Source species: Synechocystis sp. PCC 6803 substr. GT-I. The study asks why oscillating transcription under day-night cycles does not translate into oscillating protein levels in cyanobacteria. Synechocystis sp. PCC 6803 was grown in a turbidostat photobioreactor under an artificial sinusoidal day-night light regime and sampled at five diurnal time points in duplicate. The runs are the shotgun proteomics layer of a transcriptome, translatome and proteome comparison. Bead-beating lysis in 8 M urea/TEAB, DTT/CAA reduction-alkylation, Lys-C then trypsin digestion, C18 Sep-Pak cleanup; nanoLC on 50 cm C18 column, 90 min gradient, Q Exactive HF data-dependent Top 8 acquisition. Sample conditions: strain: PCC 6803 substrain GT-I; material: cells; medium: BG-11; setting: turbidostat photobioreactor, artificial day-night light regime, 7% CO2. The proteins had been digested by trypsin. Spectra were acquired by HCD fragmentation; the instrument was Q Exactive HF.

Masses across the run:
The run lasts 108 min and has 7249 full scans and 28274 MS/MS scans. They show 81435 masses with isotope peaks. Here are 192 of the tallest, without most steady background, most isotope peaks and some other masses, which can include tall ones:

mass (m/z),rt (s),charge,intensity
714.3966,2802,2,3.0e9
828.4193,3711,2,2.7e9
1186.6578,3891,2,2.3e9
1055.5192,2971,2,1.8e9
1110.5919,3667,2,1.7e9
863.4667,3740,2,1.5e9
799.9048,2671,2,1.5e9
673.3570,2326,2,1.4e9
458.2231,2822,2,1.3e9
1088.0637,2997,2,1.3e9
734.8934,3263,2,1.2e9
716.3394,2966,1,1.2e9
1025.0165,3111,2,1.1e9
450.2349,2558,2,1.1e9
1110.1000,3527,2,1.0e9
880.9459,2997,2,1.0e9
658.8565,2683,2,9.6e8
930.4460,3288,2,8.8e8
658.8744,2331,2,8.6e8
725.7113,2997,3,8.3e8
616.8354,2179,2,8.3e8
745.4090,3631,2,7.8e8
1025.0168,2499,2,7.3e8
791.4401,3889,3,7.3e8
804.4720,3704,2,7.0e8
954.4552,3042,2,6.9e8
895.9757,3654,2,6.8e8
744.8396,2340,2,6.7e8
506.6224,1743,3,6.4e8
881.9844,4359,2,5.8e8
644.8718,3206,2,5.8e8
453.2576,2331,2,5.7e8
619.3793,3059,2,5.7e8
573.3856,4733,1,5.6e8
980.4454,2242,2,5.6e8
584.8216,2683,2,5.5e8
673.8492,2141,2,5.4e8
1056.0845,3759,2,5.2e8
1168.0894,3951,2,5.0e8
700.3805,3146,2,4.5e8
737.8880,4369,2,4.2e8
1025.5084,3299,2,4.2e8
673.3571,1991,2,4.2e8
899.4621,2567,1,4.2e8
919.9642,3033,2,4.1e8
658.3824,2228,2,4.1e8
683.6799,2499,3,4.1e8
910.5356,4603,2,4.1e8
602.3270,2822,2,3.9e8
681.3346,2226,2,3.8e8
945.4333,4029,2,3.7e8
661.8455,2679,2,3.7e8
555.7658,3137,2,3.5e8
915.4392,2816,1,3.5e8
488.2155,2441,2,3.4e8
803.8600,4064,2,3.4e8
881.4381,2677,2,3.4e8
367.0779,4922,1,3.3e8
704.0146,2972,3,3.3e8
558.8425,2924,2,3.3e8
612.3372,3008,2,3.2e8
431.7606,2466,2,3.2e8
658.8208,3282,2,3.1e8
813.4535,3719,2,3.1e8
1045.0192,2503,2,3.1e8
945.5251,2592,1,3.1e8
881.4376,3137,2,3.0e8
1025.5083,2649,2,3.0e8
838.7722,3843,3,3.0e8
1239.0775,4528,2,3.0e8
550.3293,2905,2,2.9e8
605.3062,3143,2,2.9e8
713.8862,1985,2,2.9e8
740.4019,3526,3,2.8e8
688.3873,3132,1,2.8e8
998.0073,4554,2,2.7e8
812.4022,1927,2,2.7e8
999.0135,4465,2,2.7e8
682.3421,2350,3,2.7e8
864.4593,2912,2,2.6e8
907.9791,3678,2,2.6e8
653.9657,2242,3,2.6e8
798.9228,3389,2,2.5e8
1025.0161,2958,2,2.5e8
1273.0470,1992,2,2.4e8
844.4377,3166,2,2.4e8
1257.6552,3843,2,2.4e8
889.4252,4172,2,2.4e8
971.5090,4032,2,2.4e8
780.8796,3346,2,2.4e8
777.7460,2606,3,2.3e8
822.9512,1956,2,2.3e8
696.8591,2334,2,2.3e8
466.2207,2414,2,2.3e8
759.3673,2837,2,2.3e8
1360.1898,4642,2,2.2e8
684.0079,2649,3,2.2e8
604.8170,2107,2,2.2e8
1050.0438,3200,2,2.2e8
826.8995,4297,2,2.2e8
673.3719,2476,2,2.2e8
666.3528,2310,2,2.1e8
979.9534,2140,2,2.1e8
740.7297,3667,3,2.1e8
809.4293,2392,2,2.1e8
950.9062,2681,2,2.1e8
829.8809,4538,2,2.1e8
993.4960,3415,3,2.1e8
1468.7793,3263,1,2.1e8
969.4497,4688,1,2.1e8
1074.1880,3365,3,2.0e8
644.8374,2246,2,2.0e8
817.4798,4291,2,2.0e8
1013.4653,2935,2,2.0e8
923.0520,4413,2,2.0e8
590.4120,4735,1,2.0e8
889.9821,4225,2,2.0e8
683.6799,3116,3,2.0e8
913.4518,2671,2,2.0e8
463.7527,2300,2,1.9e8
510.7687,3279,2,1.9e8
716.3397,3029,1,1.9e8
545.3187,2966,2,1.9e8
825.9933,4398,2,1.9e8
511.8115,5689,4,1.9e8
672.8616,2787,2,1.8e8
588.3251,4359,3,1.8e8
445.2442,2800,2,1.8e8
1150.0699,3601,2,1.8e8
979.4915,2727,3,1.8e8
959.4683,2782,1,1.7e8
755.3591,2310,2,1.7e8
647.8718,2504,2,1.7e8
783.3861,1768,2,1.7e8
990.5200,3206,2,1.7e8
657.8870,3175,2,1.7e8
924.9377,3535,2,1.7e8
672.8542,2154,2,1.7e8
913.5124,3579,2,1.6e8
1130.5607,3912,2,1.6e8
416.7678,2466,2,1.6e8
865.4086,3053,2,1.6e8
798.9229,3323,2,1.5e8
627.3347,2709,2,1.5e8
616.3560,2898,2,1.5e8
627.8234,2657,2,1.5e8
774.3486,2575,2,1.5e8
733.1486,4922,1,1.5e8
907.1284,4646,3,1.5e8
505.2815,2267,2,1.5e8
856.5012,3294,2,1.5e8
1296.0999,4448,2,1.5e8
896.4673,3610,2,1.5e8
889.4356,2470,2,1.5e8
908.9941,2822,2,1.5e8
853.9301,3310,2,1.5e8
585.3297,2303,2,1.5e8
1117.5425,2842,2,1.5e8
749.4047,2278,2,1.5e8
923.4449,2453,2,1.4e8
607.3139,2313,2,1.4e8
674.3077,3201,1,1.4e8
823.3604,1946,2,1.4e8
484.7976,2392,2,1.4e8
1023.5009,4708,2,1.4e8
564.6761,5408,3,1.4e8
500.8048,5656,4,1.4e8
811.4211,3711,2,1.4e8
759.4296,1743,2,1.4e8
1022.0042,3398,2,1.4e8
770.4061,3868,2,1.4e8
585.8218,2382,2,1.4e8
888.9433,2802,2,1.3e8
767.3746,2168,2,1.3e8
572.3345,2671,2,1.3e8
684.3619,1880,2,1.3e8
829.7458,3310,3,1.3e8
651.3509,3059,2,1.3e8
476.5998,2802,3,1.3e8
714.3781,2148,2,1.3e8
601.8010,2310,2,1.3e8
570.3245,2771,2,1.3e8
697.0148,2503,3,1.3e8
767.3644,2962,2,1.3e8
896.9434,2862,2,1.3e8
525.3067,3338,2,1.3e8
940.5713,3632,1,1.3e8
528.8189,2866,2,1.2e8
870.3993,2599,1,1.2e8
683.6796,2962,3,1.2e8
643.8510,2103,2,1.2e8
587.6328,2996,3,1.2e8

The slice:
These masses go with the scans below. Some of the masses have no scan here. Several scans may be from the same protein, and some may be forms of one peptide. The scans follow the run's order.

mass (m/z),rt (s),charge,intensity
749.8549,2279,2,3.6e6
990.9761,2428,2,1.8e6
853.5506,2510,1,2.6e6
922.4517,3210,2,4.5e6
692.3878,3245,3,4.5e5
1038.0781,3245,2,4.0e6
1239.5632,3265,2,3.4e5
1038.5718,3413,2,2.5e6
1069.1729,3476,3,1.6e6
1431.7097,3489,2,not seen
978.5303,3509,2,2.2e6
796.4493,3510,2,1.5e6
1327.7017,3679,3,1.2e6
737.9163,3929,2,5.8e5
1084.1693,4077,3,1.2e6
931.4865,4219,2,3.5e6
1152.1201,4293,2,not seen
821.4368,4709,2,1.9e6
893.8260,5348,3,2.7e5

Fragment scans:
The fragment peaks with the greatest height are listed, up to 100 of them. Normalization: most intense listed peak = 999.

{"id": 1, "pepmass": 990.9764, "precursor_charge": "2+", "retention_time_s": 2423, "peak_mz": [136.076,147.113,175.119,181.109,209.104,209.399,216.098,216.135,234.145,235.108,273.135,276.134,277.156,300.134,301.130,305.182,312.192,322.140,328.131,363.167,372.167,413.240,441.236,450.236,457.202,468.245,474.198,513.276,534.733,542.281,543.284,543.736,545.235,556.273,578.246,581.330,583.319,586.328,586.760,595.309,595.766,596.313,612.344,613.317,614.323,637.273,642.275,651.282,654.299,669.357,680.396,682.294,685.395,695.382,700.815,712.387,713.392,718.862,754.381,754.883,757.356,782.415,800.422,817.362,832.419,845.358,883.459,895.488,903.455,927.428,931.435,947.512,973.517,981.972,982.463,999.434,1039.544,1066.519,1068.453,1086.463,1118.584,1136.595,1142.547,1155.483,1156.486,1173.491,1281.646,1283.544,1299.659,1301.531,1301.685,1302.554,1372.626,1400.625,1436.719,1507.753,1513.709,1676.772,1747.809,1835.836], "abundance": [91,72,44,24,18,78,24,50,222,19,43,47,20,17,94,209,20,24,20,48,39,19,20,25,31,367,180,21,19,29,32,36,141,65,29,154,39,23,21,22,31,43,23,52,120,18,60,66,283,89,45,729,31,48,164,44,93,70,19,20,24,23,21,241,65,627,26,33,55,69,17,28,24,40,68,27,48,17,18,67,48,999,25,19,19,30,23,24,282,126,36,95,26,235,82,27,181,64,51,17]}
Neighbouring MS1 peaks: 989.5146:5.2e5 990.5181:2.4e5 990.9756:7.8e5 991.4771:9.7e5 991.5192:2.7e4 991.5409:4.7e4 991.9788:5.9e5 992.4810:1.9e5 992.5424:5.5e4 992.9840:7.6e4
Peak identities: [(147.11, "y1+ +K"), (234.15, "y2+ +S"), (305.18, "y3+ +A"), (468.25, "y4+ +Y"), (581.33, "y5+ +I"), (680.40, "y6+ +V"), (895.49, "y8+ +SQ"), (1039.54, "y10+ +GS"), (1136.60, "y11+ +P"), (1299.66, "y12+ +Y"), (1436.72, "y13+ +H"), (718.86, "y13++"), (1507.75, "y14+ +A"), (754.38, "y14++"), (474.20, "b4+"), (545.24, "b5+ +A"), (682.29, "b6+ +H"), (845.36, "b7+ +Y"), (999.43, "b9+ +PG"), (1086.46, "b10+ +S"), (543.74, "b10++"), (1173.49, "b11+ +S"), (651.28, "b12++ +Q"), (1400.63, "b13+ +V"), (700.82, "b13++"), (1513.71, "b14+ +I"), (757.36, "b14++"), (1676.77, "b15+ +Y"), (1747.81, "b16+ +A"), (216.14, "y2-H2O+"), (450.24, "y4-H2O+"), (1118.58, "y11-H2O+"), (1281.65, "y12-H2O+"), (328.13, "b3-H2O+"), (1068.45, "b10-H2O+"), (534.73, "b10-H2O++"), (1155.48, "b11-H2O+"), (578.25, "b11-H2O++"), (1283.54, "b12-H2O+"), (642.28, "b12-H2O++"), (654.30, "a6+"), (817.36, "a7+"), (1372.63, "a13+"), (981.97, "precursor-H2O++"), (982.46, "precursor-NH3++"), (181.11, "internal-AH-CO"), (209.10, "internal-AH"), (216.10, "internal-SQ"), (235.11, "internal-SF"), (273.14, "internal-HY-CO"), (276.13, "internal-FQ"), (277.16, "internal-IY"), (301.13, "internal-HY"), (322.14, "internal-YAS"), (363.17, "internal-SFQ"), (372.17, "internal-AHY"), (457.20, "internal-PGSSQ"), (556.27, "internal-PGSSQV"), (136.08, "imm. Y"), (754.88, "y14++ isotope"), (1156.49, "b11-H2O+ isotope")]
Sequence: [-17.0265]-QSFQAHYPGSSQVIYASK (confident)
Source protein: Diaminopimelate decarboxylase (lysA, Q55484)

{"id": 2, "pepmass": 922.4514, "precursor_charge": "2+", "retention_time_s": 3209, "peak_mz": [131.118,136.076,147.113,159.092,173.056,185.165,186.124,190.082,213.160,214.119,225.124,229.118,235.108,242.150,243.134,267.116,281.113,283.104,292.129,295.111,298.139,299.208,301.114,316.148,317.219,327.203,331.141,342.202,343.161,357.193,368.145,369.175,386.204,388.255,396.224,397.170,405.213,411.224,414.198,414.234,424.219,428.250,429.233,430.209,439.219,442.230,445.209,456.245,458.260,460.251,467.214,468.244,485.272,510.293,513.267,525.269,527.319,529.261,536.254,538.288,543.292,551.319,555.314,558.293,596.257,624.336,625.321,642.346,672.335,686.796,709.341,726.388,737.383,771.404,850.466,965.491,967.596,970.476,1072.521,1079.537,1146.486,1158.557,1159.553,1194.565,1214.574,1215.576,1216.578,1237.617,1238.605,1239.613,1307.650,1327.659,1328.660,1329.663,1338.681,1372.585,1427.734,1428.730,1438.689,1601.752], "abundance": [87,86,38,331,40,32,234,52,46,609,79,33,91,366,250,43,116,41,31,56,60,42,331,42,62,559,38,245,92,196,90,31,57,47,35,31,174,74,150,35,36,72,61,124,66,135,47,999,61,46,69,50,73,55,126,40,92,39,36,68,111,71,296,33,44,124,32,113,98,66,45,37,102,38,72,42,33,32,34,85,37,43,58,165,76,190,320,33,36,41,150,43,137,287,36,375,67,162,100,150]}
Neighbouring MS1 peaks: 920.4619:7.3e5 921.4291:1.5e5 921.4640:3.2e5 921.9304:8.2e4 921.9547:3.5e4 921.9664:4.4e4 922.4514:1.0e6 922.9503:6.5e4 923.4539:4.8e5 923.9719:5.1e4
Peak identities: [(147.11, "y1+ +K"), (317.22, "y3+ +GL"), (388.26, "y4+ +A"), (551.32, "y5+ +Y"), (737.38, "y7+ +GE"), (850.47, "y8+ +L"), (965.49, "y9+ +D"), (1079.54, "y10+ +N"), (1194.57, "y11+ +D"), (1307.65, "y12+ +L"), (1438.69, "y13+ +M"), (1601.75, "y14+ +Y"), (242.15, "b2+ +IQ"), (405.21, "b3+ +Y"), (536.25, "b4+ +M"), (299.21, "y3-H2O+"), (225.12, "b2-NH3+"), (136.08, "imm. Y")]
Sequence: IQYMLDNDLGEYAGLK selected as M+1 (confident)
Source protein: Slr0209 protein (slr0209, Q55782)

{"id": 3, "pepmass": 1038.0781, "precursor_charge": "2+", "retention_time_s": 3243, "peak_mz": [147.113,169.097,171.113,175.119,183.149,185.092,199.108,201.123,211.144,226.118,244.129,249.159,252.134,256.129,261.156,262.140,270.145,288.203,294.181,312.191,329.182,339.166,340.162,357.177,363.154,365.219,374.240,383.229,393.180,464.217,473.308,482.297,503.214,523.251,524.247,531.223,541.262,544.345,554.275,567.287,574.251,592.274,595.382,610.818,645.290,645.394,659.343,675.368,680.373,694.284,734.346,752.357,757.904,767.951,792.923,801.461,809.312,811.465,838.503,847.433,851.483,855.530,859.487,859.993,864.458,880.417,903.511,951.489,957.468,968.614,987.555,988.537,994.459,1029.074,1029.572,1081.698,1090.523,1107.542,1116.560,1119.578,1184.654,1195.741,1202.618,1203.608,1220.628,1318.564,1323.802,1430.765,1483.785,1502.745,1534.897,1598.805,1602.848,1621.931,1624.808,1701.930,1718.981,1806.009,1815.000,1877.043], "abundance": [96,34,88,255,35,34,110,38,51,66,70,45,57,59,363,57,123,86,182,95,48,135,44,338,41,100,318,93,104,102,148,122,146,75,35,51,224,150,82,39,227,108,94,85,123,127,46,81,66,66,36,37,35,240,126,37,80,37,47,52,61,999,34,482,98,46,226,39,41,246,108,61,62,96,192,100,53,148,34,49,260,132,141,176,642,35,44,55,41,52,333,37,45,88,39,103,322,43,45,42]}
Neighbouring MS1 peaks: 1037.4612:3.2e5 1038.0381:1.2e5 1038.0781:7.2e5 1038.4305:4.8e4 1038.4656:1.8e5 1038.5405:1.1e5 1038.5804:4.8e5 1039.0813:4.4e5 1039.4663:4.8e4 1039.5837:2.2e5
Peak identities: [(147.11, "y1+ +K"), (261.16, "y2+ +N"), (374.24, "y3+ +I"), (473.31, "y4+ +V"), (544.35, "y5+ +A"), (645.39, "y6+ +T"), (855.53, "y8+ +PL"), (968.61, "y9+ +L"), (1081.70, "y10+ +L"), (1195.74, "y11+ +N"), (1323.80, "y12+ +Q"), (1534.90, "y14+ +PN"), (767.95, "y14++"), (1621.93, "y15+ +S"), (811.47, "y15++"), (1718.98, "y16+ +P"), (859.99, "y16++"), (1806.01, "y17+ +S"), (903.51, "y17++"), (1877.04, "y18+ +A"), (987.56, "y19++ +P"), (199.11, "b2+ +TP"), (270.15, "b3+ +A"), (357.18, "b4+ +S"), (541.26, "b6+ +PS"), (752.36, "b8+ +PN"), (880.42, "b9+ +Q"), (994.46, "b10+ +N"), (1107.54, "b11+ +L"), (1220.63, "b12+ +L"), (1430.77, "b14+ +PL"), (1602.85, "b16+ +TA"), (1701.93, "b17+ +V"), (1815.00, "b18+ +I"), (244.13, "y2-NH3+"), (838.50, "y8-NH3+"), (851.48, "y16-NH3++"), (252.13, "b3-H2O+"), (339.17, "b4-H2O+"), (523.25, "b6-H2O+"), (734.35, "b8-H2O+"), (1090.52, "b11-NH3+"), (1202.62, "b12-H2O+"), (1203.61, "b12-NH3+"), (171.11, "a2+"), (329.18, "a4+"), (1029.07, "precursor-H2O++"), (1029.57, "precursor-NH3++"), (169.10, "internal-PA"), (183.15, "internal-LP-CO"), (185.09, "internal-SP"), (211.14, "internal-LP"), (256.13, "internal-PAS"), (294.18, "internal-PLT-H2O"), (312.19, "internal-PLT"), (340.16, "internal-PNQ"), (383.23, "internal-PLTA"), (482.30, "internal-PLTAV"), (524.25, "internal-PSPNQ"), (567.29, "internal-PNQNL"), (595.38, "internal-PLTAVI"), (680.37, "internal-PNQNLL")]
Sequence: TPASPSPNQNLLPLTAVINK (confident)
Source protein: Diaminopimelate decarboxylase (lysA, Q55484)
Another precursor seems to contribute: LYSLDGNQPVEAIATNLEK/2 at m/z 1038.04, with y6+ 675.37, y8+ 859.49, y9+ 988.54, y11+ 1184.65, y14+ 1483.79, y15+ 1598.81

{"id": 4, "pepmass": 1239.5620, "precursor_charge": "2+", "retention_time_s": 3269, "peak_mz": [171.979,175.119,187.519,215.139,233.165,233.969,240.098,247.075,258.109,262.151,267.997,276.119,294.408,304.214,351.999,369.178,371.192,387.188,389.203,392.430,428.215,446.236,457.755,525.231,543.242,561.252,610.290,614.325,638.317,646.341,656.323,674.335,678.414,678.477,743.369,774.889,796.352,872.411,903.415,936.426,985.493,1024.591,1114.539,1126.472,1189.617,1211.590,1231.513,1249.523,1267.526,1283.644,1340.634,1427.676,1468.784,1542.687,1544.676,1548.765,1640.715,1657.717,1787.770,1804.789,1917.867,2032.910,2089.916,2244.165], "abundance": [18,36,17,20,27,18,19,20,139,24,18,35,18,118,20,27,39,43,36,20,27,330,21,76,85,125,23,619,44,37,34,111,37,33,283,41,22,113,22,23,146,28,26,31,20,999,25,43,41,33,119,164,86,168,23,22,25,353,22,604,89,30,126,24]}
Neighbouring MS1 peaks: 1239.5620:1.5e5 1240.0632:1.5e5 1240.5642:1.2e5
Peak identities: [(175.12, "y1+ +R"), (262.15, "y2+ +S"), (446.24, "y4+ +PS"), (614.33, "y6+ +PA"), (743.37, "y7+ +E"), (872.41, "y8+ +E"), (985.49, "y9+ +L"), (1114.54, "y10+ +E"), (1211.59, "y11+ +P"), (1340.63, "y12+ +E"), (1427.68, "y13+ +S"), (1542.69, "y14+ +D"), (1657.72, "y15+ +D"), (1804.79, "y16+ +F"), (1917.87, "y17+ +I"), (2089.92, "y19+ +GD"), (276.12, "b3+ +SST"), (389.20, "b4+ +L"), (561.25, "b6+ +GD"), (674.34, "b7+ +I"), (936.43, "b9+ +FD"), (1267.53, "b12+ +DSE"), (1787.77, "y16-NH3+"), (258.11, "b3-H2O+"), (371.19, "b4-H2O+"), (428.22, "b5-H2O+"), (543.24, "b6-H2O+"), (656.32, "b7-H2O+"), (1249.52, "b12-H2O+"), (646.34, "a7+"), (215.14, "internal-TL"), (387.19, "internal-TLGD")]
Sequence: SSTLGDIFDDSEPELEEPAPSSR (confident)
Source protein: Slr0637 protein (slr0637, Q55715)

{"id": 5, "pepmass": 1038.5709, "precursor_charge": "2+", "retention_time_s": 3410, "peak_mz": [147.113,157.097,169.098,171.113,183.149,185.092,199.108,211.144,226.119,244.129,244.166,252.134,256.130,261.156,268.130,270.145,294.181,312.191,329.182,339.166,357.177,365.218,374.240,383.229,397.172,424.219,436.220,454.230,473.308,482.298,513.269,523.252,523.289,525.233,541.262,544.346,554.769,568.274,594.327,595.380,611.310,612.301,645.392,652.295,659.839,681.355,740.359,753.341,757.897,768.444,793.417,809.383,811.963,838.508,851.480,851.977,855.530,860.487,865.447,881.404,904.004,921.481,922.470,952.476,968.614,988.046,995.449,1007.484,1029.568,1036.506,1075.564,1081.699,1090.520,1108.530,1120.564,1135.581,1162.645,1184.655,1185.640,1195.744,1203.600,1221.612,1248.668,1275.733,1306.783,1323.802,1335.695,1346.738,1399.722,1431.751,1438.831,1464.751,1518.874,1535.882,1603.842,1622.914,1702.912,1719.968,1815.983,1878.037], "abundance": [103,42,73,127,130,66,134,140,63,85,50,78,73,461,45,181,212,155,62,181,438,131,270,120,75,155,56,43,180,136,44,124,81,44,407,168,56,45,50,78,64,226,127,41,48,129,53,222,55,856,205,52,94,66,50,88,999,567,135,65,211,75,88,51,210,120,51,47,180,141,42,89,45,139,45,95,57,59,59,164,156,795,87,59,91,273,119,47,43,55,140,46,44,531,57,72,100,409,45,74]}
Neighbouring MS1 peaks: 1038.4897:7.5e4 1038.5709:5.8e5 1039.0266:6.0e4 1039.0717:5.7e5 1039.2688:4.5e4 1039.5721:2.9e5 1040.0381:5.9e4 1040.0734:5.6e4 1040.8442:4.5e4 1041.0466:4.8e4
Against scan 3, this peptide measures about 0.99 Da heavier. Shared peaks include that scan's y4+, y5+, y6+, y8+, y9+, y10+, y11+ and y12+. Shifted by that mass: that scan's b8+ to 753.34, b9+ to 881.40, b10+ to 995.45, b11+ to 1108.53, b12+ to 1221.61.
Peak identities: [(147.11, "y1+ +K"), (261.16, "y2+ +N"), (374.24, "y3+ +I"), (473.31, "y4+ +V"), (544.35, "y5+ +A"), (645.39, "y6+ +T"), (855.53, "y8+ +PL"), (968.61, "y9+ +L"), (1081.70, "y10+ +L"), (1195.74, "y11+ +N"), (1323.80, "y12+ +Q"), (1438.83, "y13+ +N[+0.9840]"), (1535.88, "y14+ +P"), (768.44, "y14++"), (1622.91, "y15+ +S"), (811.96, "y15++"), (1719.97, "y16+ +P"), (860.49, "y16++"), (904.00, "y17++ +S"), (1878.04, "y18+ +A"), (988.05, "y19++ +P"), (199.11, "b2+ +TP"), (270.15, "b3+ +A"), (357.18, "b4+ +S"), (454.23, "b5+ +P"), (541.26, "b6+ +S"), (753.34, "b8+ +PN[+0.9840]"), (881.40, "b9+ +Q"), (995.45, "b10+ +N"), (1108.53, "b11+ +L"), (1221.61, "b12+ +L"), (1431.75, "b14+ +PL"), (1603.84, "b16+ +TA"), (1702.91, "b17+ +V"), (1815.98, "b18+ +I"), (244.13, "y2-NH3+"), (838.51, "y8-NH3+"), (1306.78, "y12-NH3+"), (851.48, "y16-H2O++"), (851.98, "y16-NH3++"), (252.13, "b3-H2O+"), (339.17, "b4-H2O+"), (436.22, "b5-H2O+"), (523.25, "b6-H2O+"), (1090.52, "b11-H2O+"), (1203.60, "b12-H2O+"), (171.11, "a2+"), (329.18, "a4+"), (513.27, "a6+"), (1029.57, "precursor-H2O++"), (157.10, "internal-SP-CO"), (169.10, "internal-PA"), (183.15, "internal-LP-CO"), (185.09, "internal-SP"), (211.14, "internal-LP"), (256.13, "internal-PAS"), (294.18, "internal-PLT-H2O"), (312.19, "internal-PLT"), (383.23, "internal-PLTA"), (397.17, "internal-PSPN[+0.9840]"), (482.30, "internal-PLTAV"), (525.23, "internal-PSPN[+0.9840]Q"), (568.27, "internal-PN[+0.9840]QNL"), (595.38, "internal-PLTAVI"), (681.36, "internal-PN[+0.9840]QNLL")]
Sequence: TPASPSPN[+0.9840]QNLLPLTAVINK (confident)
Source protein: Diaminopimelate decarboxylase (lysA, Q55484)

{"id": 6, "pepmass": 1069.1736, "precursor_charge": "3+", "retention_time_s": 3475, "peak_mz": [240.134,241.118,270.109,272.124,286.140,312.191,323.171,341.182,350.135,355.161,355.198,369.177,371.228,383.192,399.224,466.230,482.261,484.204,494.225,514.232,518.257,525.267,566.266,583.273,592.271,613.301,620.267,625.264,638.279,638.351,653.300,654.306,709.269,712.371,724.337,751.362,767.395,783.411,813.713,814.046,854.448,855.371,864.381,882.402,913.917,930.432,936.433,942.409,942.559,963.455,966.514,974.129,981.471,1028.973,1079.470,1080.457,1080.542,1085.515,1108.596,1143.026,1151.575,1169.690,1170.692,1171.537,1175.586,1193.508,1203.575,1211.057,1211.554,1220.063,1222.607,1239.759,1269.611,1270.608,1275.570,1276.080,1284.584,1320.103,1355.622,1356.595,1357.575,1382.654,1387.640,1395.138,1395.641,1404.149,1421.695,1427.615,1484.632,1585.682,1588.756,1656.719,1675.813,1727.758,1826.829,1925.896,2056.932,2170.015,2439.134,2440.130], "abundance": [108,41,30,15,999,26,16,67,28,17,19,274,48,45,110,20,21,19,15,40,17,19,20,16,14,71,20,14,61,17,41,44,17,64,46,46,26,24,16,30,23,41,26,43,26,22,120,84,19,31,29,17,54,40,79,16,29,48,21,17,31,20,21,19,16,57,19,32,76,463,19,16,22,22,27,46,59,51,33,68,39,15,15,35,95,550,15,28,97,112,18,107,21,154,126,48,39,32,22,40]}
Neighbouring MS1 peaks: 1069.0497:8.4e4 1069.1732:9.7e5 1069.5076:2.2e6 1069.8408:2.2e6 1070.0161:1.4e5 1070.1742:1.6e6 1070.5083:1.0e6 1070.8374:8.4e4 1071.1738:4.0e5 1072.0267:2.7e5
Peak identities: [(566.27, "y4+"), (653.30, "y5+ +S"), (724.34, "y6+ +A"), (855.37, "y7+ +M"), (942.41, "y8+ +S"), (1079.47, "y9+ +H"), (1193.51, "y10+ +N"), (1427.62, "y12+ +AY"), (1484.63, "y13+ +G"), (1585.68, "y14+ +T"), (1656.72, "y15+ +A"), (1727.76, "y16+ +A"), (864.38, "y16++"), (1826.83, "y17+ +V"), (913.92, "y17++"), (1925.90, "y18+ +V"), (963.46, "y18++"), (2056.93, "y19+ +M"), (1028.97, "y19++"), (2170.02, "y20+ +I"), (1085.52, "y20++"), (1143.03, "y21++ +D"), (1171.54, "y22++ +G"), (2439.13, "y23+ +P"), (1220.06, "y23++"), (1284.58, "y24++ +E"), (1320.10, "y25++ +A"), (1355.62, "y26++ +A"), (1404.15, "y27++ +P"), (974.13, "y28+++ +L"), (286.14, "b3+ +DVA"), (399.22, "b4+ +L"), (638.35, "b7+ +PAA"), (767.40, "b8+ +E"), (1211.06, "y23-H2O++"), (1211.55, "y23-NH3++"), (1275.57, "y24-H2O++"), (1276.08, "y24-NH3++"), (1395.14, "y27-H2O++"), (1395.64, "y27-NH3++"), (371.23, "a4+"), (240.13, "internal-PAA"), (270.11, "internal-PGD"), (272.12, "internal-AAE"), (355.16, "internal-AEPG"), (369.18, "internal-PAAE"), (383.19, "internal-PGDI"), (466.23, "internal-PAAEP"), (514.23, "internal-PGDIM"), (613.30, "internal-PGDIMV"), (2440.13, "y23+ isotope")]
Sequence: DVALPAAEPGDIMVVAATGAYNHSMASNYNR (confident)
Source protein: Diaminopimelate decarboxylase (lysA, Q55484)

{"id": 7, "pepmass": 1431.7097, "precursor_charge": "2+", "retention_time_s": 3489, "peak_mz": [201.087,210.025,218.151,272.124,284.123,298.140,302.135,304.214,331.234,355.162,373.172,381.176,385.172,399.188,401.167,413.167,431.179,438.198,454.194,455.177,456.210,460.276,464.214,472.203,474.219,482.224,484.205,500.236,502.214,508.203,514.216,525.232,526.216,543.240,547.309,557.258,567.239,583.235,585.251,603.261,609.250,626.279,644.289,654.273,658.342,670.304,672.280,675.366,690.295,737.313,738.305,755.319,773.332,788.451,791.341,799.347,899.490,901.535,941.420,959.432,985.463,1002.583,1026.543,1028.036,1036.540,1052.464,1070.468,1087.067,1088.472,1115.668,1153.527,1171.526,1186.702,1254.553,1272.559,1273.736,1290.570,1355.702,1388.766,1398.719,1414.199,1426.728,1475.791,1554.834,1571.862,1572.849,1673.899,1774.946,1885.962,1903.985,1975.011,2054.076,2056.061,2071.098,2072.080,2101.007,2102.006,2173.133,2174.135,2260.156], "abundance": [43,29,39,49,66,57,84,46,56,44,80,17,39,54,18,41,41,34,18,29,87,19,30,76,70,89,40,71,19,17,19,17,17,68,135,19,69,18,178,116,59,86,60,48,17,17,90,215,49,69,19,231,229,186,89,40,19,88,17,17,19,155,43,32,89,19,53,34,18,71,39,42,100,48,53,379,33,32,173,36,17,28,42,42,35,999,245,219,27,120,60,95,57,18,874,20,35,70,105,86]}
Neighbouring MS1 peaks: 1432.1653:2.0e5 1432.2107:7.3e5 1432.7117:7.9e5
Peak identities: [(218.15, "y2+ +AK"), (331.23, "y3+ +L"), (460.28, "y4+ +E"), (547.31, "y5+ +S"), (675.37, "y6+ +Q"), (788.45, "y7+ +I"), (901.54, "y8+ +L"), (1002.58, "y9+ +T"), (1115.67, "y10+ +L"), (1186.70, "y11+ +A"), (1273.74, "y12+ +S"), (1388.77, "y13+ +N[+0.9840]"), (1475.79, "y14+ +S"), (1572.85, "y15+ +P"), (1673.90, "y16+ +T"), (1774.95, "y17+ +T"), (1903.99, "y18+ +E"), (1975.01, "y19+ +A"), (2072.08, "y20+ +P"), (1036.54, "y20++"), (2173.13, "y21+ +T"), (1087.07, "y21++"), (2260.16, "y22+ +S"), (302.14, "b3+ +TAE"), (373.17, "b4+ +A"), (474.22, "b5+ +T"), (603.26, "b6+ +E"), (690.30, "b7+ +S"), (791.34, "b8+ +T"), (959.43, "b10+ +PA"), (1088.47, "b11+ +E"), (1290.57, "b13+ +TT"), (658.34, "y6-NH3+"), (1554.83, "y15-H2O+"), (1885.96, "y18-H2O+"), (2054.08, "y20-H2O+"), (1028.04, "y20-NH3++"), (284.12, "b3-H2O+"), (355.16, "b4-H2O+"), (456.21, "b5-H2O+"), (585.25, "b6-H2O+"), (672.28, "b7-H2O+"), (773.33, "b8-H2O+"), (941.42, "b10-H2O+"), (1070.47, "b11-H2O+"), (1272.56, "b13-H2O+"), (201.09, "internal-AE"), (272.12, "internal-AEA"), (298.14, "internal-PAE"), (399.19, "internal-TPAE"), (401.17, "internal-TPSN[+0.9840]"), (431.18, "internal-EATE"), (500.24, "internal-PAETT"), (2174.14, "y21+ isotope")]
Sequence: TAEATESTPAETTPSN[+0.9840]SALTLIQSELAK (confident)
Source protein: Slr0637 protein (slr0637, Q55715)

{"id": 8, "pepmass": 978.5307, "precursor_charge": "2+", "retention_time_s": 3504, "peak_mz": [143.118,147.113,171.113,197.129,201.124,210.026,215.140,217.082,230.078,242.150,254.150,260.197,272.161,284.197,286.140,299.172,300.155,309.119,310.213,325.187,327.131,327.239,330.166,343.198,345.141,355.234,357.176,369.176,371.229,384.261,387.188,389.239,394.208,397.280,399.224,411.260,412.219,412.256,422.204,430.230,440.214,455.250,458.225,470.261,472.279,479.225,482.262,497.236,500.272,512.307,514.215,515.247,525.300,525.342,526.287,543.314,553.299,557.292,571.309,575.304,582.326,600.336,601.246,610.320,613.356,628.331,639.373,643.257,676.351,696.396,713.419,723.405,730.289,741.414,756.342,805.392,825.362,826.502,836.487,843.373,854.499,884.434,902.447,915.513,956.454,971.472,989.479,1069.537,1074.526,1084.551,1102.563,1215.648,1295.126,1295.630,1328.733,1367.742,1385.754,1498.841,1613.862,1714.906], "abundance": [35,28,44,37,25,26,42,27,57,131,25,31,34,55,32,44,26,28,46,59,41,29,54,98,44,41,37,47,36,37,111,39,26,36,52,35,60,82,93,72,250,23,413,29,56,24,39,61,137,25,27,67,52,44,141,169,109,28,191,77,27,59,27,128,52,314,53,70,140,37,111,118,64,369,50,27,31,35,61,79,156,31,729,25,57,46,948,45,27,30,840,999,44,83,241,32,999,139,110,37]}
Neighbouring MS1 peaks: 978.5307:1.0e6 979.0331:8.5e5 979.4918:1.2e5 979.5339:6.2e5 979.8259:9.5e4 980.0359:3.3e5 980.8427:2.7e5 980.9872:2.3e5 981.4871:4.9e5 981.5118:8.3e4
Peak identities: [(147.11, "y1+ +K"), (260.20, "y2+ +I"), (389.24, "y3+ +E"), (575.30, "y5+ +GE"), (676.35, "y6+ +T"), (805.39, "y7+ +E"), (902.45, "y8+ +P"), (989.48, "y9+ +S"), (1102.56, "y10+ +I"), (1215.65, "y11+ +I"), (1328.73, "y12+ +I"), (1385.75, "y13+ +G"), (1498.84, "y14+ +I"), (1613.86, "y15+ +D"), (1714.91, "y16+ +T"), (242.15, "b3+ +AGI"), (343.20, "b4+ +T"), (458.23, "b5+ +D"), (571.31, "b6+ +I"), (628.33, "b7+ +G"), (741.41, "b8+ +I"), (854.50, "b9+ +I"), (371.23, "y3-H2O+"), (500.27, "y4-H2O+"), (557.29, "y5-H2O+"), (884.43, "y8-H2O+"), (971.47, "y9-H2O+"), (1084.55, "y10-H2O+"), (1367.74, "y13-H2O+"), (325.19, "b4-H2O+"), (440.21, "b5-H2O+"), (553.30, "b6-H2O+"), (610.32, "b7-H2O+"), (723.41, "b8-H2O+"), (836.49, "b9-H2O+"), (430.23, "a5+"), (543.31, "a6+"), (600.34, "a7+"), (713.42, "a8+"), (826.50, "a9+"), (143.12, "internal-GI-CO"), (171.11, "internal-GI"), (197.13, "internal-IT-H2O"), (201.12, "internal-IS"), (215.14, "internal-IT"), (217.08, "internal-TD"), (254.15, "internal-GIT-H2O"), (272.16, "internal-GIT"), (284.20, "internal-IGI"), (286.14, "internal-DIG"), (330.17, "internal-ITD"), (387.19, "internal-GITD"), (397.28, "internal-IGII"), (399.22, "internal-DIGI"), (411.26, "internal-IISP"), (514.22, "internal-PETGE"), (643.26, "internal-PETGEE")]
Sequence: AGITDIGIIISPETGEEIK (confident)
Source protein: Glucose-1-phosphate thymidylyltransferase (rfbA, Q55689)

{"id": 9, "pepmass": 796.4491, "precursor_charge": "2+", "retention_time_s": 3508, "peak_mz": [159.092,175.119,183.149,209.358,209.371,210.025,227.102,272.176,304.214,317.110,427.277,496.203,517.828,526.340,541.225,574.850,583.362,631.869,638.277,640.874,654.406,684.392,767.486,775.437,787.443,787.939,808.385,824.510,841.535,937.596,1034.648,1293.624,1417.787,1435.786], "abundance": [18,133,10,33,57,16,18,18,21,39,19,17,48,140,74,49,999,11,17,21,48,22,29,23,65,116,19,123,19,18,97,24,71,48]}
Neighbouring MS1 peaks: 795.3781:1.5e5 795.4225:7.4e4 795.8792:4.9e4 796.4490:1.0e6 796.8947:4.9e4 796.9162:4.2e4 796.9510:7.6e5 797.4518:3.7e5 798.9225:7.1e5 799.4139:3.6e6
Peak identities: [(175.12, "y1+ +R"), (841.54, "y7+"), (526.34, "y9++ +PL"), (583.36, "y10++ +N"), (640.87, "y11++ +D"), (684.39, "y12++ +S"), (541.23, "b5+"), (638.28, "b6+ +P"), (808.39, "b8+ +LG"), (1417.79, "b13+"), (427.28, "y3-NH3+"), (654.41, "y5-NH3+"), (767.49, "y6-NH3+"), (824.51, "y7-NH3+"), (937.60, "y8-NH3+"), (1034.65, "y9-NH3+"), (517.83, "y9-NH3++"), (574.85, "y10-NH3++"), (631.87, "y11-H2O++"), (787.44, "precursor-H2O++"), (787.94, "precursor-NH3++"), (317.11, "internal-SDN")]
Sequence: [-17.0265]-QISDNPLGLNLLRR (confident)
Source protein: Slr0209 protein (slr0209, Q55782)

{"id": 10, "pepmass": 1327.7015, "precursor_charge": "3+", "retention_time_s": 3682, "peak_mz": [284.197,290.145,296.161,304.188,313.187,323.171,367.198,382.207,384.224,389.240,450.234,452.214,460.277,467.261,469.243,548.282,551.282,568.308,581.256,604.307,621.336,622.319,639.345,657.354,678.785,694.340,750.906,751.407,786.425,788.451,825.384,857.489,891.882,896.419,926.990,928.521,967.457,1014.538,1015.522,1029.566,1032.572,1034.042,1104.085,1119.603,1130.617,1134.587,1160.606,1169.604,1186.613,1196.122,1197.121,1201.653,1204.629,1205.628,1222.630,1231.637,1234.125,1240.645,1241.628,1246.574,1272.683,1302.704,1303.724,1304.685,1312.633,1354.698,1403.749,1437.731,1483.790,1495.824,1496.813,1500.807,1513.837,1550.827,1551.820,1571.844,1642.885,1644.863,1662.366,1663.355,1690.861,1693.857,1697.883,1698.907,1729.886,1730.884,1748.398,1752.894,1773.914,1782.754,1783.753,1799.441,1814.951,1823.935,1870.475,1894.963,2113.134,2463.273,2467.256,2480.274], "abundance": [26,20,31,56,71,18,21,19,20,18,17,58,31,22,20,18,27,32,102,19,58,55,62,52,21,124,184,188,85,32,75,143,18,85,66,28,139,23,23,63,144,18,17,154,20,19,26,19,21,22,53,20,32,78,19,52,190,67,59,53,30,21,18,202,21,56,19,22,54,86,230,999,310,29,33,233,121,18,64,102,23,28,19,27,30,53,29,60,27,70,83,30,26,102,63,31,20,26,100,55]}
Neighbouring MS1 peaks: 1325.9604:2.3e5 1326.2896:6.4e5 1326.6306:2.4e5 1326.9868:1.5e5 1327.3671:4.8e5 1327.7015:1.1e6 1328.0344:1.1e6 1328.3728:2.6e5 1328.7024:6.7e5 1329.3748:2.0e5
Peak identities: [(389.24, "y3+ +EIK"), (460.28, "y4+ +A"), (788.45, "y7+ +SQL"), (1032.57, "y9+ +PF"), (1119.60, "y10+ +S"), (1304.69, "y12+ +GQ"), (1403.75, "y13+ +V"), (1500.81, "y14+ +P"), (750.91, "y14++"), (1571.84, "y15+ +A"), (786.43, "y15++"), (1642.89, "y16+ +A"), (1773.91, "y17+ +M"), (2467.26, "y23+"), (1234.13, "y23++"), (1662.37, "y31++"), (1697.88, "y32++ +A"), (1748.40, "y33++ +T"), (313.19, "b3+ +QLA"), (384.22, "b4+ +A"), (657.35, "b7+ +TTA"), (1204.63, "b12+"), (1513.84, "b15+ +PLV"), (1104.09, "b21++"), (1169.60, "b22++ +M"), (2480.27, "b24+ +AA"), (1240.65, "b24++"), (1483.79, "y14-NH3+"), (296.16, "b3-NH3+"), (367.20, "b4-NH3+"), (467.26, "b5-H2O+"), (568.31, "b6-H2O+"), (639.35, "b7-H2O+"), (1186.61, "b12-H2O+"), (1495.82, "b15-H2O+"), (1496.81, "b15-NH3+"), (1160.61, "b22-H2O++"), (1196.12, "b23-H2O++"), (2463.27, "b24-NH3+"), (1231.64, "b24-H2O++"), (323.17, "internal-PPQ"), (382.21, "internal-PVGQ"), (452.21, "internal-PPQE"), (469.24, "internal-PVGQS"), (548.28, "internal-PVVDH"), (581.26, "internal-PPQEE"), (694.34, "internal-PPQEEL"), (751.41, "y14++ isotope"), (1205.63, "b12+ isotope")]
Sequence: QLAATTAPVVDHPLVPPQEELMAAPVGQSPFSQLAEIK selected as M+1 (fairly confident)
Source protein: Slr0637 protein (slr0637, Q55715)

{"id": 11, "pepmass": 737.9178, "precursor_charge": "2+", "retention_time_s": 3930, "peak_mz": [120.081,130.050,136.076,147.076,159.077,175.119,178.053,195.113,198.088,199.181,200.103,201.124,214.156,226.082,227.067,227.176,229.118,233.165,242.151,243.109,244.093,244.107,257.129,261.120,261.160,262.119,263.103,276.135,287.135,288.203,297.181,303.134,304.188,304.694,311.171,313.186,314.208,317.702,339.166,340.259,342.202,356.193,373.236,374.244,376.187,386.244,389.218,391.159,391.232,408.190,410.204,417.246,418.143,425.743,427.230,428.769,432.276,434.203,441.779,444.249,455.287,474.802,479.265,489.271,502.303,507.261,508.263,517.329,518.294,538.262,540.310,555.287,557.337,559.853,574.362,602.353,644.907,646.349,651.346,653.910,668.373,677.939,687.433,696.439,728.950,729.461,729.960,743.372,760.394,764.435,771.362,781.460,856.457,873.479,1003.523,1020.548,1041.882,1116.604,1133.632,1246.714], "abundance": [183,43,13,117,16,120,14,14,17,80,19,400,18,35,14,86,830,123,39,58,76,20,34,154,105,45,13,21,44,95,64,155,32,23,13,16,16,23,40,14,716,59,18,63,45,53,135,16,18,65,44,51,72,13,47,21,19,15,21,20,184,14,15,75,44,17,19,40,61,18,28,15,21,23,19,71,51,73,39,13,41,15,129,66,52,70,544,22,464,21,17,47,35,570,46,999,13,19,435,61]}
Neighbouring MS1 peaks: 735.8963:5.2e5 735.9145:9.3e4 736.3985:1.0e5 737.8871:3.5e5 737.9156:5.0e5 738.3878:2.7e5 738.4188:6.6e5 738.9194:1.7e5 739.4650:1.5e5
Peak identities: [(175.12, "y1+ +R"), (288.20, "y2+ +L"), (417.25, "y3+ +E"), (518.29, "y4+ +T"), (646.35, "y5+ +Q"), (760.39, "y6+ +N"), (873.48, "y7+ +I"), (1020.55, "y8+ +F"), (1133.63, "y9+ +L"), (1246.71, "y10+ +L"), (229.12, "b2+ +DL"), (342.20, "b3+ +L"), (455.29, "b4+ +L"), (602.35, "b5+ +F"), (743.37, "y6-NH3+"), (856.46, "y7-NH3+"), (1003.52, "y8-NH3+"), (1116.60, "y9-NH3+"), (201.12, "a2+"), (314.21, "a3+"), (574.36, "a5+"), (199.18, "internal-LL-CO"), (227.18, "internal-LL"), (233.17, "internal-LF-CO"), (243.11, "internal-NQ"), (261.16, "internal-LF"), (340.26, "internal-LLL"), (356.19, "internal-INQ"), (374.24, "internal-LLF"), (120.08, "imm. F")]
Sequence: DLLLFINQTELR (confident)
Source protein: Slr0209 protein (slr0209, Q55782)

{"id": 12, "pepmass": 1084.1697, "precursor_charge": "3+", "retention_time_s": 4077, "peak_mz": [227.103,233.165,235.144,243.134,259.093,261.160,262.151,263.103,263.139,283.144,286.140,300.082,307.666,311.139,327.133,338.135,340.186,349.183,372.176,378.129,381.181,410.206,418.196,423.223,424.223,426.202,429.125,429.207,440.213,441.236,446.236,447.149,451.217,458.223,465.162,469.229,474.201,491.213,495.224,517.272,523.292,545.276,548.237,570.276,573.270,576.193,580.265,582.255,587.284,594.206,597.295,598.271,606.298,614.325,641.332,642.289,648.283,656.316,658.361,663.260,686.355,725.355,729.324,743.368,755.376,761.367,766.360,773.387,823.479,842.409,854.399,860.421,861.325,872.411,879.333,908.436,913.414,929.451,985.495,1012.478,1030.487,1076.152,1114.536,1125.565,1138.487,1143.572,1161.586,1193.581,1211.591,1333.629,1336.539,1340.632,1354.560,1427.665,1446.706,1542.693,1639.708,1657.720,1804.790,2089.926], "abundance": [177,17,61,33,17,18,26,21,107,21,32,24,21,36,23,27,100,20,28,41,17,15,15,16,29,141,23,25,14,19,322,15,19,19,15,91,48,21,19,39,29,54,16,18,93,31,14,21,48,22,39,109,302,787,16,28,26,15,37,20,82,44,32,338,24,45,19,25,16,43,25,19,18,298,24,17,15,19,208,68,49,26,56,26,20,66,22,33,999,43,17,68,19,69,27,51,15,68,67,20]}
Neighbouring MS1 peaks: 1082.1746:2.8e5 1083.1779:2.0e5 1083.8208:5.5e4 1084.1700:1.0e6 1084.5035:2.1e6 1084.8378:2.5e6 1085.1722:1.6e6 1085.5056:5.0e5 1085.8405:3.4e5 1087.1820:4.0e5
Against scan 4, the neutral mass is about 772.38 Da heavier. The peaks in common include that scan's y10+, y11+, y12+, y13+, y14+, y15+, y16+ and y19+. Shifted by that mass: scan 4's b4+ to 1161.59 (b10+ here), b6+ to 1333.63 (b12+ here), b7+ to 1446.71 (b13+ here).
Peak identities: [(262.15, "y2+ +SR"), (349.18, "y3+ +S"), (446.24, "y4+ +P"), (517.27, "y5+ +A"), (614.33, "y6+ +P"), (307.67, "y6++"), (743.37, "y7+ +E"), (872.41, "y8+ +E"), (985.50, "y9+ +L"), (1114.54, "y10+ +E"), (1211.59, "y11+ +P"), (606.30, "y11++"), (1340.63, "y12+ +E"), (1427.67, "y13+ +S"), (1542.69, "y14+ +D"), (1657.72, "y15+ +D"), (1804.79, "y16+ +F"), (2089.93, "y19+ +GDI"), (263.14, "b2+ +VY"), (426.20, "b3+ +Y"), (573.27, "b4+ +F"), (686.36, "b5+ +I"), (773.39, "b6+ +S"), (860.42, "b7+ +S"), (1161.59, "b10+ +STL"), (1333.63, "b12+ +GD"), (1446.71, "b13+ +I"), (429.21, "y4-NH3+"), (597.30, "y6-NH3+"), (725.36, "y7-H2O+"), (854.40, "y8-H2O+"), (1193.58, "y11-H2O+"), (1639.71, "y15-H2O+"), (755.38, "b6-H2O+"), (842.41, "b7-H2O+"), (1030.49, "b9-H2O+"), (1143.57, "b10-H2O+"), (235.14, "a2+"), (545.28, "a4+"), (658.36, "a5+"), (227.10, "internal-EP"), (233.17, "internal-FI-CO"), (243.13, "internal-EL"), (259.09, "internal-EE"), (261.16, "internal-FI"), (263.10, "internal-FD"), (283.14, "internal-YF-CO"), (286.14, "internal-LGD"), (311.14, "internal-YF"), (327.13, "internal-YY"), (340.19, "internal-PEL"), (372.18, "internal-ELE"), (378.13, "internal-FDD"), (424.22, "internal-YFI"), (440.21, "internal-PAPSS"), (465.16, "internal-FDDS"), (469.23, "internal-EPEL"), (474.20, "internal-YYF"), (491.21, "internal-DIFD"), (587.28, "internal-YYFI"), (598.27, "internal-PELEE")]
Sequence: VYYFISSSTLGDIFDDSEPELEEPAPSSR (confident)
Source protein: Slr0637 protein (slr0637, Q55715)

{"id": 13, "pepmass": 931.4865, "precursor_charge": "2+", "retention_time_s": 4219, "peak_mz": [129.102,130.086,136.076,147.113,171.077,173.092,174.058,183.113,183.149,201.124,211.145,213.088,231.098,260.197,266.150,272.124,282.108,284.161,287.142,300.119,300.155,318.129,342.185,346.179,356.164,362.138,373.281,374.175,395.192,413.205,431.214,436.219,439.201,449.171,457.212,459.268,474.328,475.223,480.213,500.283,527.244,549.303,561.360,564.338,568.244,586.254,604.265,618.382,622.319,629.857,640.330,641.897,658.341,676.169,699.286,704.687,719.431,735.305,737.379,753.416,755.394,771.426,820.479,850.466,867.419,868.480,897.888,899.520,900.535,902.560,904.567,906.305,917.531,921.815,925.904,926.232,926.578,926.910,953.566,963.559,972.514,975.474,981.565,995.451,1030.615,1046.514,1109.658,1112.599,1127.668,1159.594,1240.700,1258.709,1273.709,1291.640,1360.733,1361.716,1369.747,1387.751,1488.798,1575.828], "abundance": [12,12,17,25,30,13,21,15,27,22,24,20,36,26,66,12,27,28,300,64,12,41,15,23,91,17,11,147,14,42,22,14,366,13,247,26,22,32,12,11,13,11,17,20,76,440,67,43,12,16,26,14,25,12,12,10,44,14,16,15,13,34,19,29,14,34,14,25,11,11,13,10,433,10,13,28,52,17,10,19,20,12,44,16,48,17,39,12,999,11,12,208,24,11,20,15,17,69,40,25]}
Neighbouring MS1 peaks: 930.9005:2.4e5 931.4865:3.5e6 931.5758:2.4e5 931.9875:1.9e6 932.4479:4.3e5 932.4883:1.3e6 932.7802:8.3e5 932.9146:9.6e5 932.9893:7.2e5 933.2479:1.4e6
Peak identities: [(147.11, "y1+ +K"), (260.20, "y2+ +L"), (373.28, "y3+ +L"), (474.33, "y4+ +T"), (561.36, "y5+ +S"), (618.38, "y6+ +G"), (719.43, "y7+ +T"), (820.48, "y8+ +T"), (917.53, "y9+ +P"), (459.27, "y9++"), (1030.62, "y10+ +L"), (1127.67, "y11+ +P"), (564.34, "y11++"), (1258.71, "y12+ +M"), (629.86, "y12++"), (1387.75, "y13+ +E"), (1488.80, "y14+ +T"), (1575.83, "y15+ +S"), (174.06, "b1+ +[+42.0106]-M"), (287.14, "b2+ +L"), (374.18, "b3+ +S"), (475.22, "b4+ +T"), (604.27, "b5+ +E"), (735.31, "b6+ +M"), (129.10, "y1-H2O+"), (130.09, "y1-NH3+"), (899.52, "y9-H2O+"), (1109.66, "y11-H2O+"), (1240.70, "y12-H2O+"), (1369.75, "y13-H2O+"), (356.16, "b3-H2O+"), (457.21, "b4-H2O+"), (586.25, "b5-H2O+"), (346.18, "a3+"), (183.11, "internal-LS-H2O"), (183.15, "internal-PL-CO"), (201.12, "internal-LS"), (211.15, "internal-PL"), (213.09, "internal-TE-H2O"), (231.10, "internal-TE"), (300.12, "internal-STE-H2O"), (300.16, "internal-PTT"), (318.13, "internal-STE"), (342.19, "internal-MPL"), (362.14, "internal-TEM"), (431.21, "internal-LSTE"), (449.17, "internal-STEM")]
Sequence: [+42.0106]-MLSTEMPLPTTGSTLLK (confident)
Source protein: Diaminopimelate decarboxylase (lysA, Q55484)

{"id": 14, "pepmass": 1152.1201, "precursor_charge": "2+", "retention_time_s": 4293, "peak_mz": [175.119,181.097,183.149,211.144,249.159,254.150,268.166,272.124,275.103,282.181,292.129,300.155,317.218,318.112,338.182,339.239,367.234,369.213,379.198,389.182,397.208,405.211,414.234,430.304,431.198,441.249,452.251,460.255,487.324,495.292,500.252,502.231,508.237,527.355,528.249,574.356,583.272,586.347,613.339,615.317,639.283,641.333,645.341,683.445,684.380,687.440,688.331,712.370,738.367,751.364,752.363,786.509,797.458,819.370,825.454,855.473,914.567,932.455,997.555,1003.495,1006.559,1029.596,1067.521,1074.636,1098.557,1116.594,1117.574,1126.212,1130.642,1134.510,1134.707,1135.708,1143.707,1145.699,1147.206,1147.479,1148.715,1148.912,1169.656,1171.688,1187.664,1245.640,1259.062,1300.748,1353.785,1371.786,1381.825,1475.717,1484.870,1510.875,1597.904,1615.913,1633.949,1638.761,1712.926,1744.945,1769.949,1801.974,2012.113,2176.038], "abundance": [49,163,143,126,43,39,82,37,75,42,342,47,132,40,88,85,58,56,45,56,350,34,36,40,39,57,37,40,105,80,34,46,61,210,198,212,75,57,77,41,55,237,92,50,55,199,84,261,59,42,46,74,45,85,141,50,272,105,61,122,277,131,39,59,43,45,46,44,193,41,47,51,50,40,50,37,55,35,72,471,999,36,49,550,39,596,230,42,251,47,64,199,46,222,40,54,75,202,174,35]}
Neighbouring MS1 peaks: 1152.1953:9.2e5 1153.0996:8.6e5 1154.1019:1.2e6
Peak identities: [(317.22, "y3+ +GIK"), (430.30, "y4+ +L"), (487.32, "y5+ +G"), (574.36, "y6+ +S"), (687.44, "y7+ +L"), (786.51, "y8+ +V"), (914.57, "y10+ +GA"), (1029.60, "y11+ +D"), (1130.64, "y12+ +T"), (1187.66, "y13+ +G"), (1300.75, "y14+ +L"), (1371.79, "y15+ +A"), (1484.87, "y16+ +L"), (1615.91, "y17+ +M"), (1744.95, "y18+ +E"), (1801.97, "y19+ +G"), (2012.11, "y21+ +PL"), (1006.56, "y21++"), (292.13, "b2+ +YQ"), (389.18, "b3+ +P"), (688.33, "b6+ +LGE"), (819.37, "b7+ +M"), (932.46, "b8+ +L"), (1003.50, "b9+ +A"), (1169.66, "y13-H2O+"), (1353.79, "y15-H2O+"), (1597.90, "y17-H2O+"), (997.56, "y21-H2O++"), (275.10, "b2-NH3+"), (1098.56, "b10-H2O+"), (183.15, "internal-PL-CO"), (211.14, "internal-PL"), (268.17, "internal-PLG"), (300.16, "internal-LGE"), (318.11, "internal-GEM"), (397.21, "internal-PLGE"), (431.20, "internal-LGEM"), (528.25, "internal-PLGEM"), (641.33, "internal-PLGEML")]
Sequence: YQPLGEMLALGTDGAVLSGLGIK (confident)
Source protein: Demethylphylloquinone reductase NdbB (ndbB, P73735)

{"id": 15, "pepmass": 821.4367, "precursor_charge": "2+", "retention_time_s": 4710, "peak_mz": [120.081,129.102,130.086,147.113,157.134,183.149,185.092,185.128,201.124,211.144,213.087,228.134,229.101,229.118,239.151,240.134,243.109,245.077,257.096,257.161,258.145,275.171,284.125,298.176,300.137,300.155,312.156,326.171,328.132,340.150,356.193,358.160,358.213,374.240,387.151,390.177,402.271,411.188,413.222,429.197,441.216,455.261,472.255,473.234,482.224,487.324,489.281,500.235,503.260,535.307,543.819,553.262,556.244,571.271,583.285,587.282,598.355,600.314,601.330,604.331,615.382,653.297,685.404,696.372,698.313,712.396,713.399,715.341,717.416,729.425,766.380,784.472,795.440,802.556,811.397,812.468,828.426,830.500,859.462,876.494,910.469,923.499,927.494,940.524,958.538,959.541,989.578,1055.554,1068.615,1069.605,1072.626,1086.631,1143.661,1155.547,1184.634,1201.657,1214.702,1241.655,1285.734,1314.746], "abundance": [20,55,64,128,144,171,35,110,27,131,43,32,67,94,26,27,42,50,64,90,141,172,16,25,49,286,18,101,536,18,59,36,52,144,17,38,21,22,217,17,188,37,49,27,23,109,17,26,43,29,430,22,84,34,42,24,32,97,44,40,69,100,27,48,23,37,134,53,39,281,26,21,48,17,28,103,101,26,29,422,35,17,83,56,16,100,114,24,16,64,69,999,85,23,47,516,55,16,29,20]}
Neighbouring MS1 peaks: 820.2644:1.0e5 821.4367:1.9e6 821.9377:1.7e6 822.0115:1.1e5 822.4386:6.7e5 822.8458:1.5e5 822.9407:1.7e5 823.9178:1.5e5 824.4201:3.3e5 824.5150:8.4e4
Peak identities: [(147.11, "y1+ +K"), (275.17, "y2+ +Q"), (374.24, "y3+ +V"), (487.32, "y4+ +L"), (615.38, "y5+ +Q"), (729.43, "y6+ +N"), (876.49, "y7+ +F"), (989.58, "y8+ +L"), (1086.63, "y9+ +P"), (543.82, "y9++"), (1201.66, "y10+ +D"), (601.33, "y10++"), (1314.75, "y11+ +I"), (257.10, "b2+ +C[+39.9949]I"), (328.13, "b3+ +A"), (441.22, "b4+ +I"), (556.24, "b5+ +D"), (653.30, "b6+ +P"), (766.38, "b7+ +L"), (1155.55, "b10+ +FNQ"), (129.10, "y1-H2O+"), (130.09, "y1-NH3+"), (257.16, "y2-H2O+"), (258.15, "y2-NH3+"), (598.36, "y5-NH3+"), (712.40, "y6-NH3+"), (859.46, "y7-NH3+"), (1069.61, "y9-NH3+"), (535.31, "y9-NH3++"), (1184.63, "y10-NH3+"), (229.10, "a2+"), (300.14, "a3+"), (413.22, "a4+"), (157.13, "internal-IA-CO"), (183.15, "internal-PL-CO"), (185.09, "internal-DP-CO"), (185.13, "internal-IA"), (201.12, "internal-ID-CO"), (211.14, "internal-PL"), (213.09, "internal-DP"), (228.13, "internal-VQ"), (229.12, "internal-ID"), (243.11, "internal-NQ"), (300.16, "internal-AID"), (326.17, "internal-IDP"), (356.19, "internal-NQL"), (358.21, "internal-PLF"), (390.18, "internal-FNQ"), (455.26, "internal-NQLV"), (472.26, "internal-PLFN"), (503.26, "internal-LFNQ"), (600.31, "internal-PLFNQ"), (713.40, "internal-PLFNQL"), (120.08, "imm. F")]
Sequence: C[+39.9949]IAIDPLFNQLVQK (leaning)
Source protein: Slr0637 protein (slr0637, Q55715), if the peptide is right

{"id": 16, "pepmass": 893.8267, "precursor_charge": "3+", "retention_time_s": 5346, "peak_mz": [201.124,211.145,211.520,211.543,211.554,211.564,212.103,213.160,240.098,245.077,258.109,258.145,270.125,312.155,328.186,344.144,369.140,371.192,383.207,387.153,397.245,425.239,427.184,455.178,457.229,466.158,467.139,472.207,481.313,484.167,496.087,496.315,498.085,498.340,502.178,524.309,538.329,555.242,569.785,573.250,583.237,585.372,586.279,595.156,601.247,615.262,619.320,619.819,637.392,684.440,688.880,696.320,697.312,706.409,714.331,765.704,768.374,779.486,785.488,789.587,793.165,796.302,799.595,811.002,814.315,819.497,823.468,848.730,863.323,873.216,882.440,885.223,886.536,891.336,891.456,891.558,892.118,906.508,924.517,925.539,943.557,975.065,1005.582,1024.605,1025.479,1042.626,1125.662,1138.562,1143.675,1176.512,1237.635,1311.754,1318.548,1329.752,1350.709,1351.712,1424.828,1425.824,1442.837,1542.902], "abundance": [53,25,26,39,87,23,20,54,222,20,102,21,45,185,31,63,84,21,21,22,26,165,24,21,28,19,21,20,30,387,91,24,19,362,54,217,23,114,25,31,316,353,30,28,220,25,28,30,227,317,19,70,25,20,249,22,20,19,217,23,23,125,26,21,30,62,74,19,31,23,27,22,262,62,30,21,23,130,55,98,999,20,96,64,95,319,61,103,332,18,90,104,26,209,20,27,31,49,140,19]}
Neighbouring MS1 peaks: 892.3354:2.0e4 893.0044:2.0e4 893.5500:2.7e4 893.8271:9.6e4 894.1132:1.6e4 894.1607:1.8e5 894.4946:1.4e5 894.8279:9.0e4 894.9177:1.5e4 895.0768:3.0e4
Peak identities: [(498.34, "y4+"), (585.37, "y5+ +S"), (684.44, "y6+ +V"), (785.49, "y7+ +T"), (886.54, "y8+ +T"), (943.56, "y9+ +G"), (1042.63, "y10+ +V"), (1143.68, "y11+ +T"), (1329.75, "y12+ +W"), (1442.84, "y13+ +L"), (258.11, "b2+ +EQ"), (387.15, "b3+ +E"), (502.18, "b4+ +D"), (601.25, "b5+ +V"), (714.33, "b6+ +I"), (1025.48, "b9+ +PVD"), (1138.56, "b10+ +L"), (1237.64, "b11+ +V"), (1350.71, "b12+ +L"), (481.31, "y4-NH3+"), (925.54, "y9-H2O+"), (1125.66, "y11-H2O+"), (1311.75, "y12-H2O+"), (1424.83, "y13-H2O+"), (975.07, "y18-NH3++"), (240.10, "b2-H2O+"), (369.14, "b3-H2O+"), (484.17, "b4-H2O+"), (583.24, "b5-H2O+"), (696.32, "b6-H2O+"), (573.25, "a5+"), (201.12, "internal-TV"), (211.15, "internal-IP"), (213.16, "internal-VI"), (245.08, "internal-ED"), (258.15, "internal-TVG"), (312.16, "internal-PVD"), (328.19, "internal-DVI"), (344.14, "internal-EDV"), (397.25, "internal-VSPL"), (425.24, "internal-DVIP"), (457.23, "internal-EDVI"), (472.21, "internal-QEDV"), (524.31, "internal-PVDLV"), (637.39, "internal-PVDLVL"), (1351.71, "b12+ isotope"), (1425.82, "y13-H2O+ isotope")]
Sequence: EQEDVIPVDLVLWTVGTTVSPLIR (confident)
Source protein: Demethylphylloquinone reductase NdbB (ndbB, P73735)

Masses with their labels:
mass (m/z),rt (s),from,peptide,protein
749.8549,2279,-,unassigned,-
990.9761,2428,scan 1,[-17.0265]-QSFQAHYPGSSQVIYASK,lysA
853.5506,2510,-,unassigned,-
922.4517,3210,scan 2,IQYMLDNDLGEYAGLK selected as M+1,Slr0209 protein (Q55782)
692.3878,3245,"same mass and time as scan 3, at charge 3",TPASPSPNQNLLPLTAVINK,lysA
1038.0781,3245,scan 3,TPASPSPNQNLLPLTAVINK,lysA
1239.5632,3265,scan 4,SSTLGDIFDDSEPELEEPAPSSR,Slr0637 protein (Q55715)
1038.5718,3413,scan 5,TPASPSPN[+0.9840]QNLLPLTAVINK,lysA
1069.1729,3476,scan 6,DVALPAAEPGDIMVVAATGAYNHSMASNYNR,lysA
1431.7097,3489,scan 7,TAEATESTPAETTPSN[+0.9840]SALTLIQSELAK,Slr0637 protein (Q55715)
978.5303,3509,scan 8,AGITDIGIIISPETGEEIK,rfbA
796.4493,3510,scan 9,[-17.0265]-QISDNPLGLNLLRR,Slr0209 protein (Q55782)
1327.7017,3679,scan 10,QLAATTAPVVDHPLVPPQEELMAAPVGQSPFSQLAEIK selected as M+1,Slr0637 protein (Q55715)
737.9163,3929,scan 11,DLLLFINQTELR,Slr0209 protein (Q55782)
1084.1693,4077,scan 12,VYYFISSSTLGDIFDDSEPELEEPAPSSR,Slr0637 protein (Q55715)
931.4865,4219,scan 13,[+42.0106]-MLSTEMPLPTTGSTLLK,lysA
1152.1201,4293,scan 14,YQPLGEMLALGTDGAVLSGLGIK,ndbB
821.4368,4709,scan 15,C[+39.9949]IAIDPLFNQLVQK (uncertain),"Slr0637 protein (Q55715), if the peptide is right"
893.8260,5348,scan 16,EQEDVIPVDLVLWTVGTTVSPLIR,ndbB

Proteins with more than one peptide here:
- Scans 1, 3, 5, 6 and 13: 4 peptides of Diaminopimelate decarboxylase (lysA, Q55484). These scans cover residues 1-37, 76-93 and 401-431 of its 469 residues.
- Scans 2, 9 and 11: 3 peptides of Slr0209 protein (slr0209, Q55782). These scans cover residues 83-98, 112-123 and 182-195 of its 348 residues.
- Scans 4, 7, 10 and 12: 4 peptides of Slr0637 protein (slr0637, Q55715). These scans cover residues 113-179 and 190-217 of its 261 residues. Scan 15 may belong here too.
- Scans 14 and 16: 2 peptides of Demethylphylloquinone reductase NdbB (ndbB, P73735). These scans cover residues 239-262 and 337-359 of its 404 residues.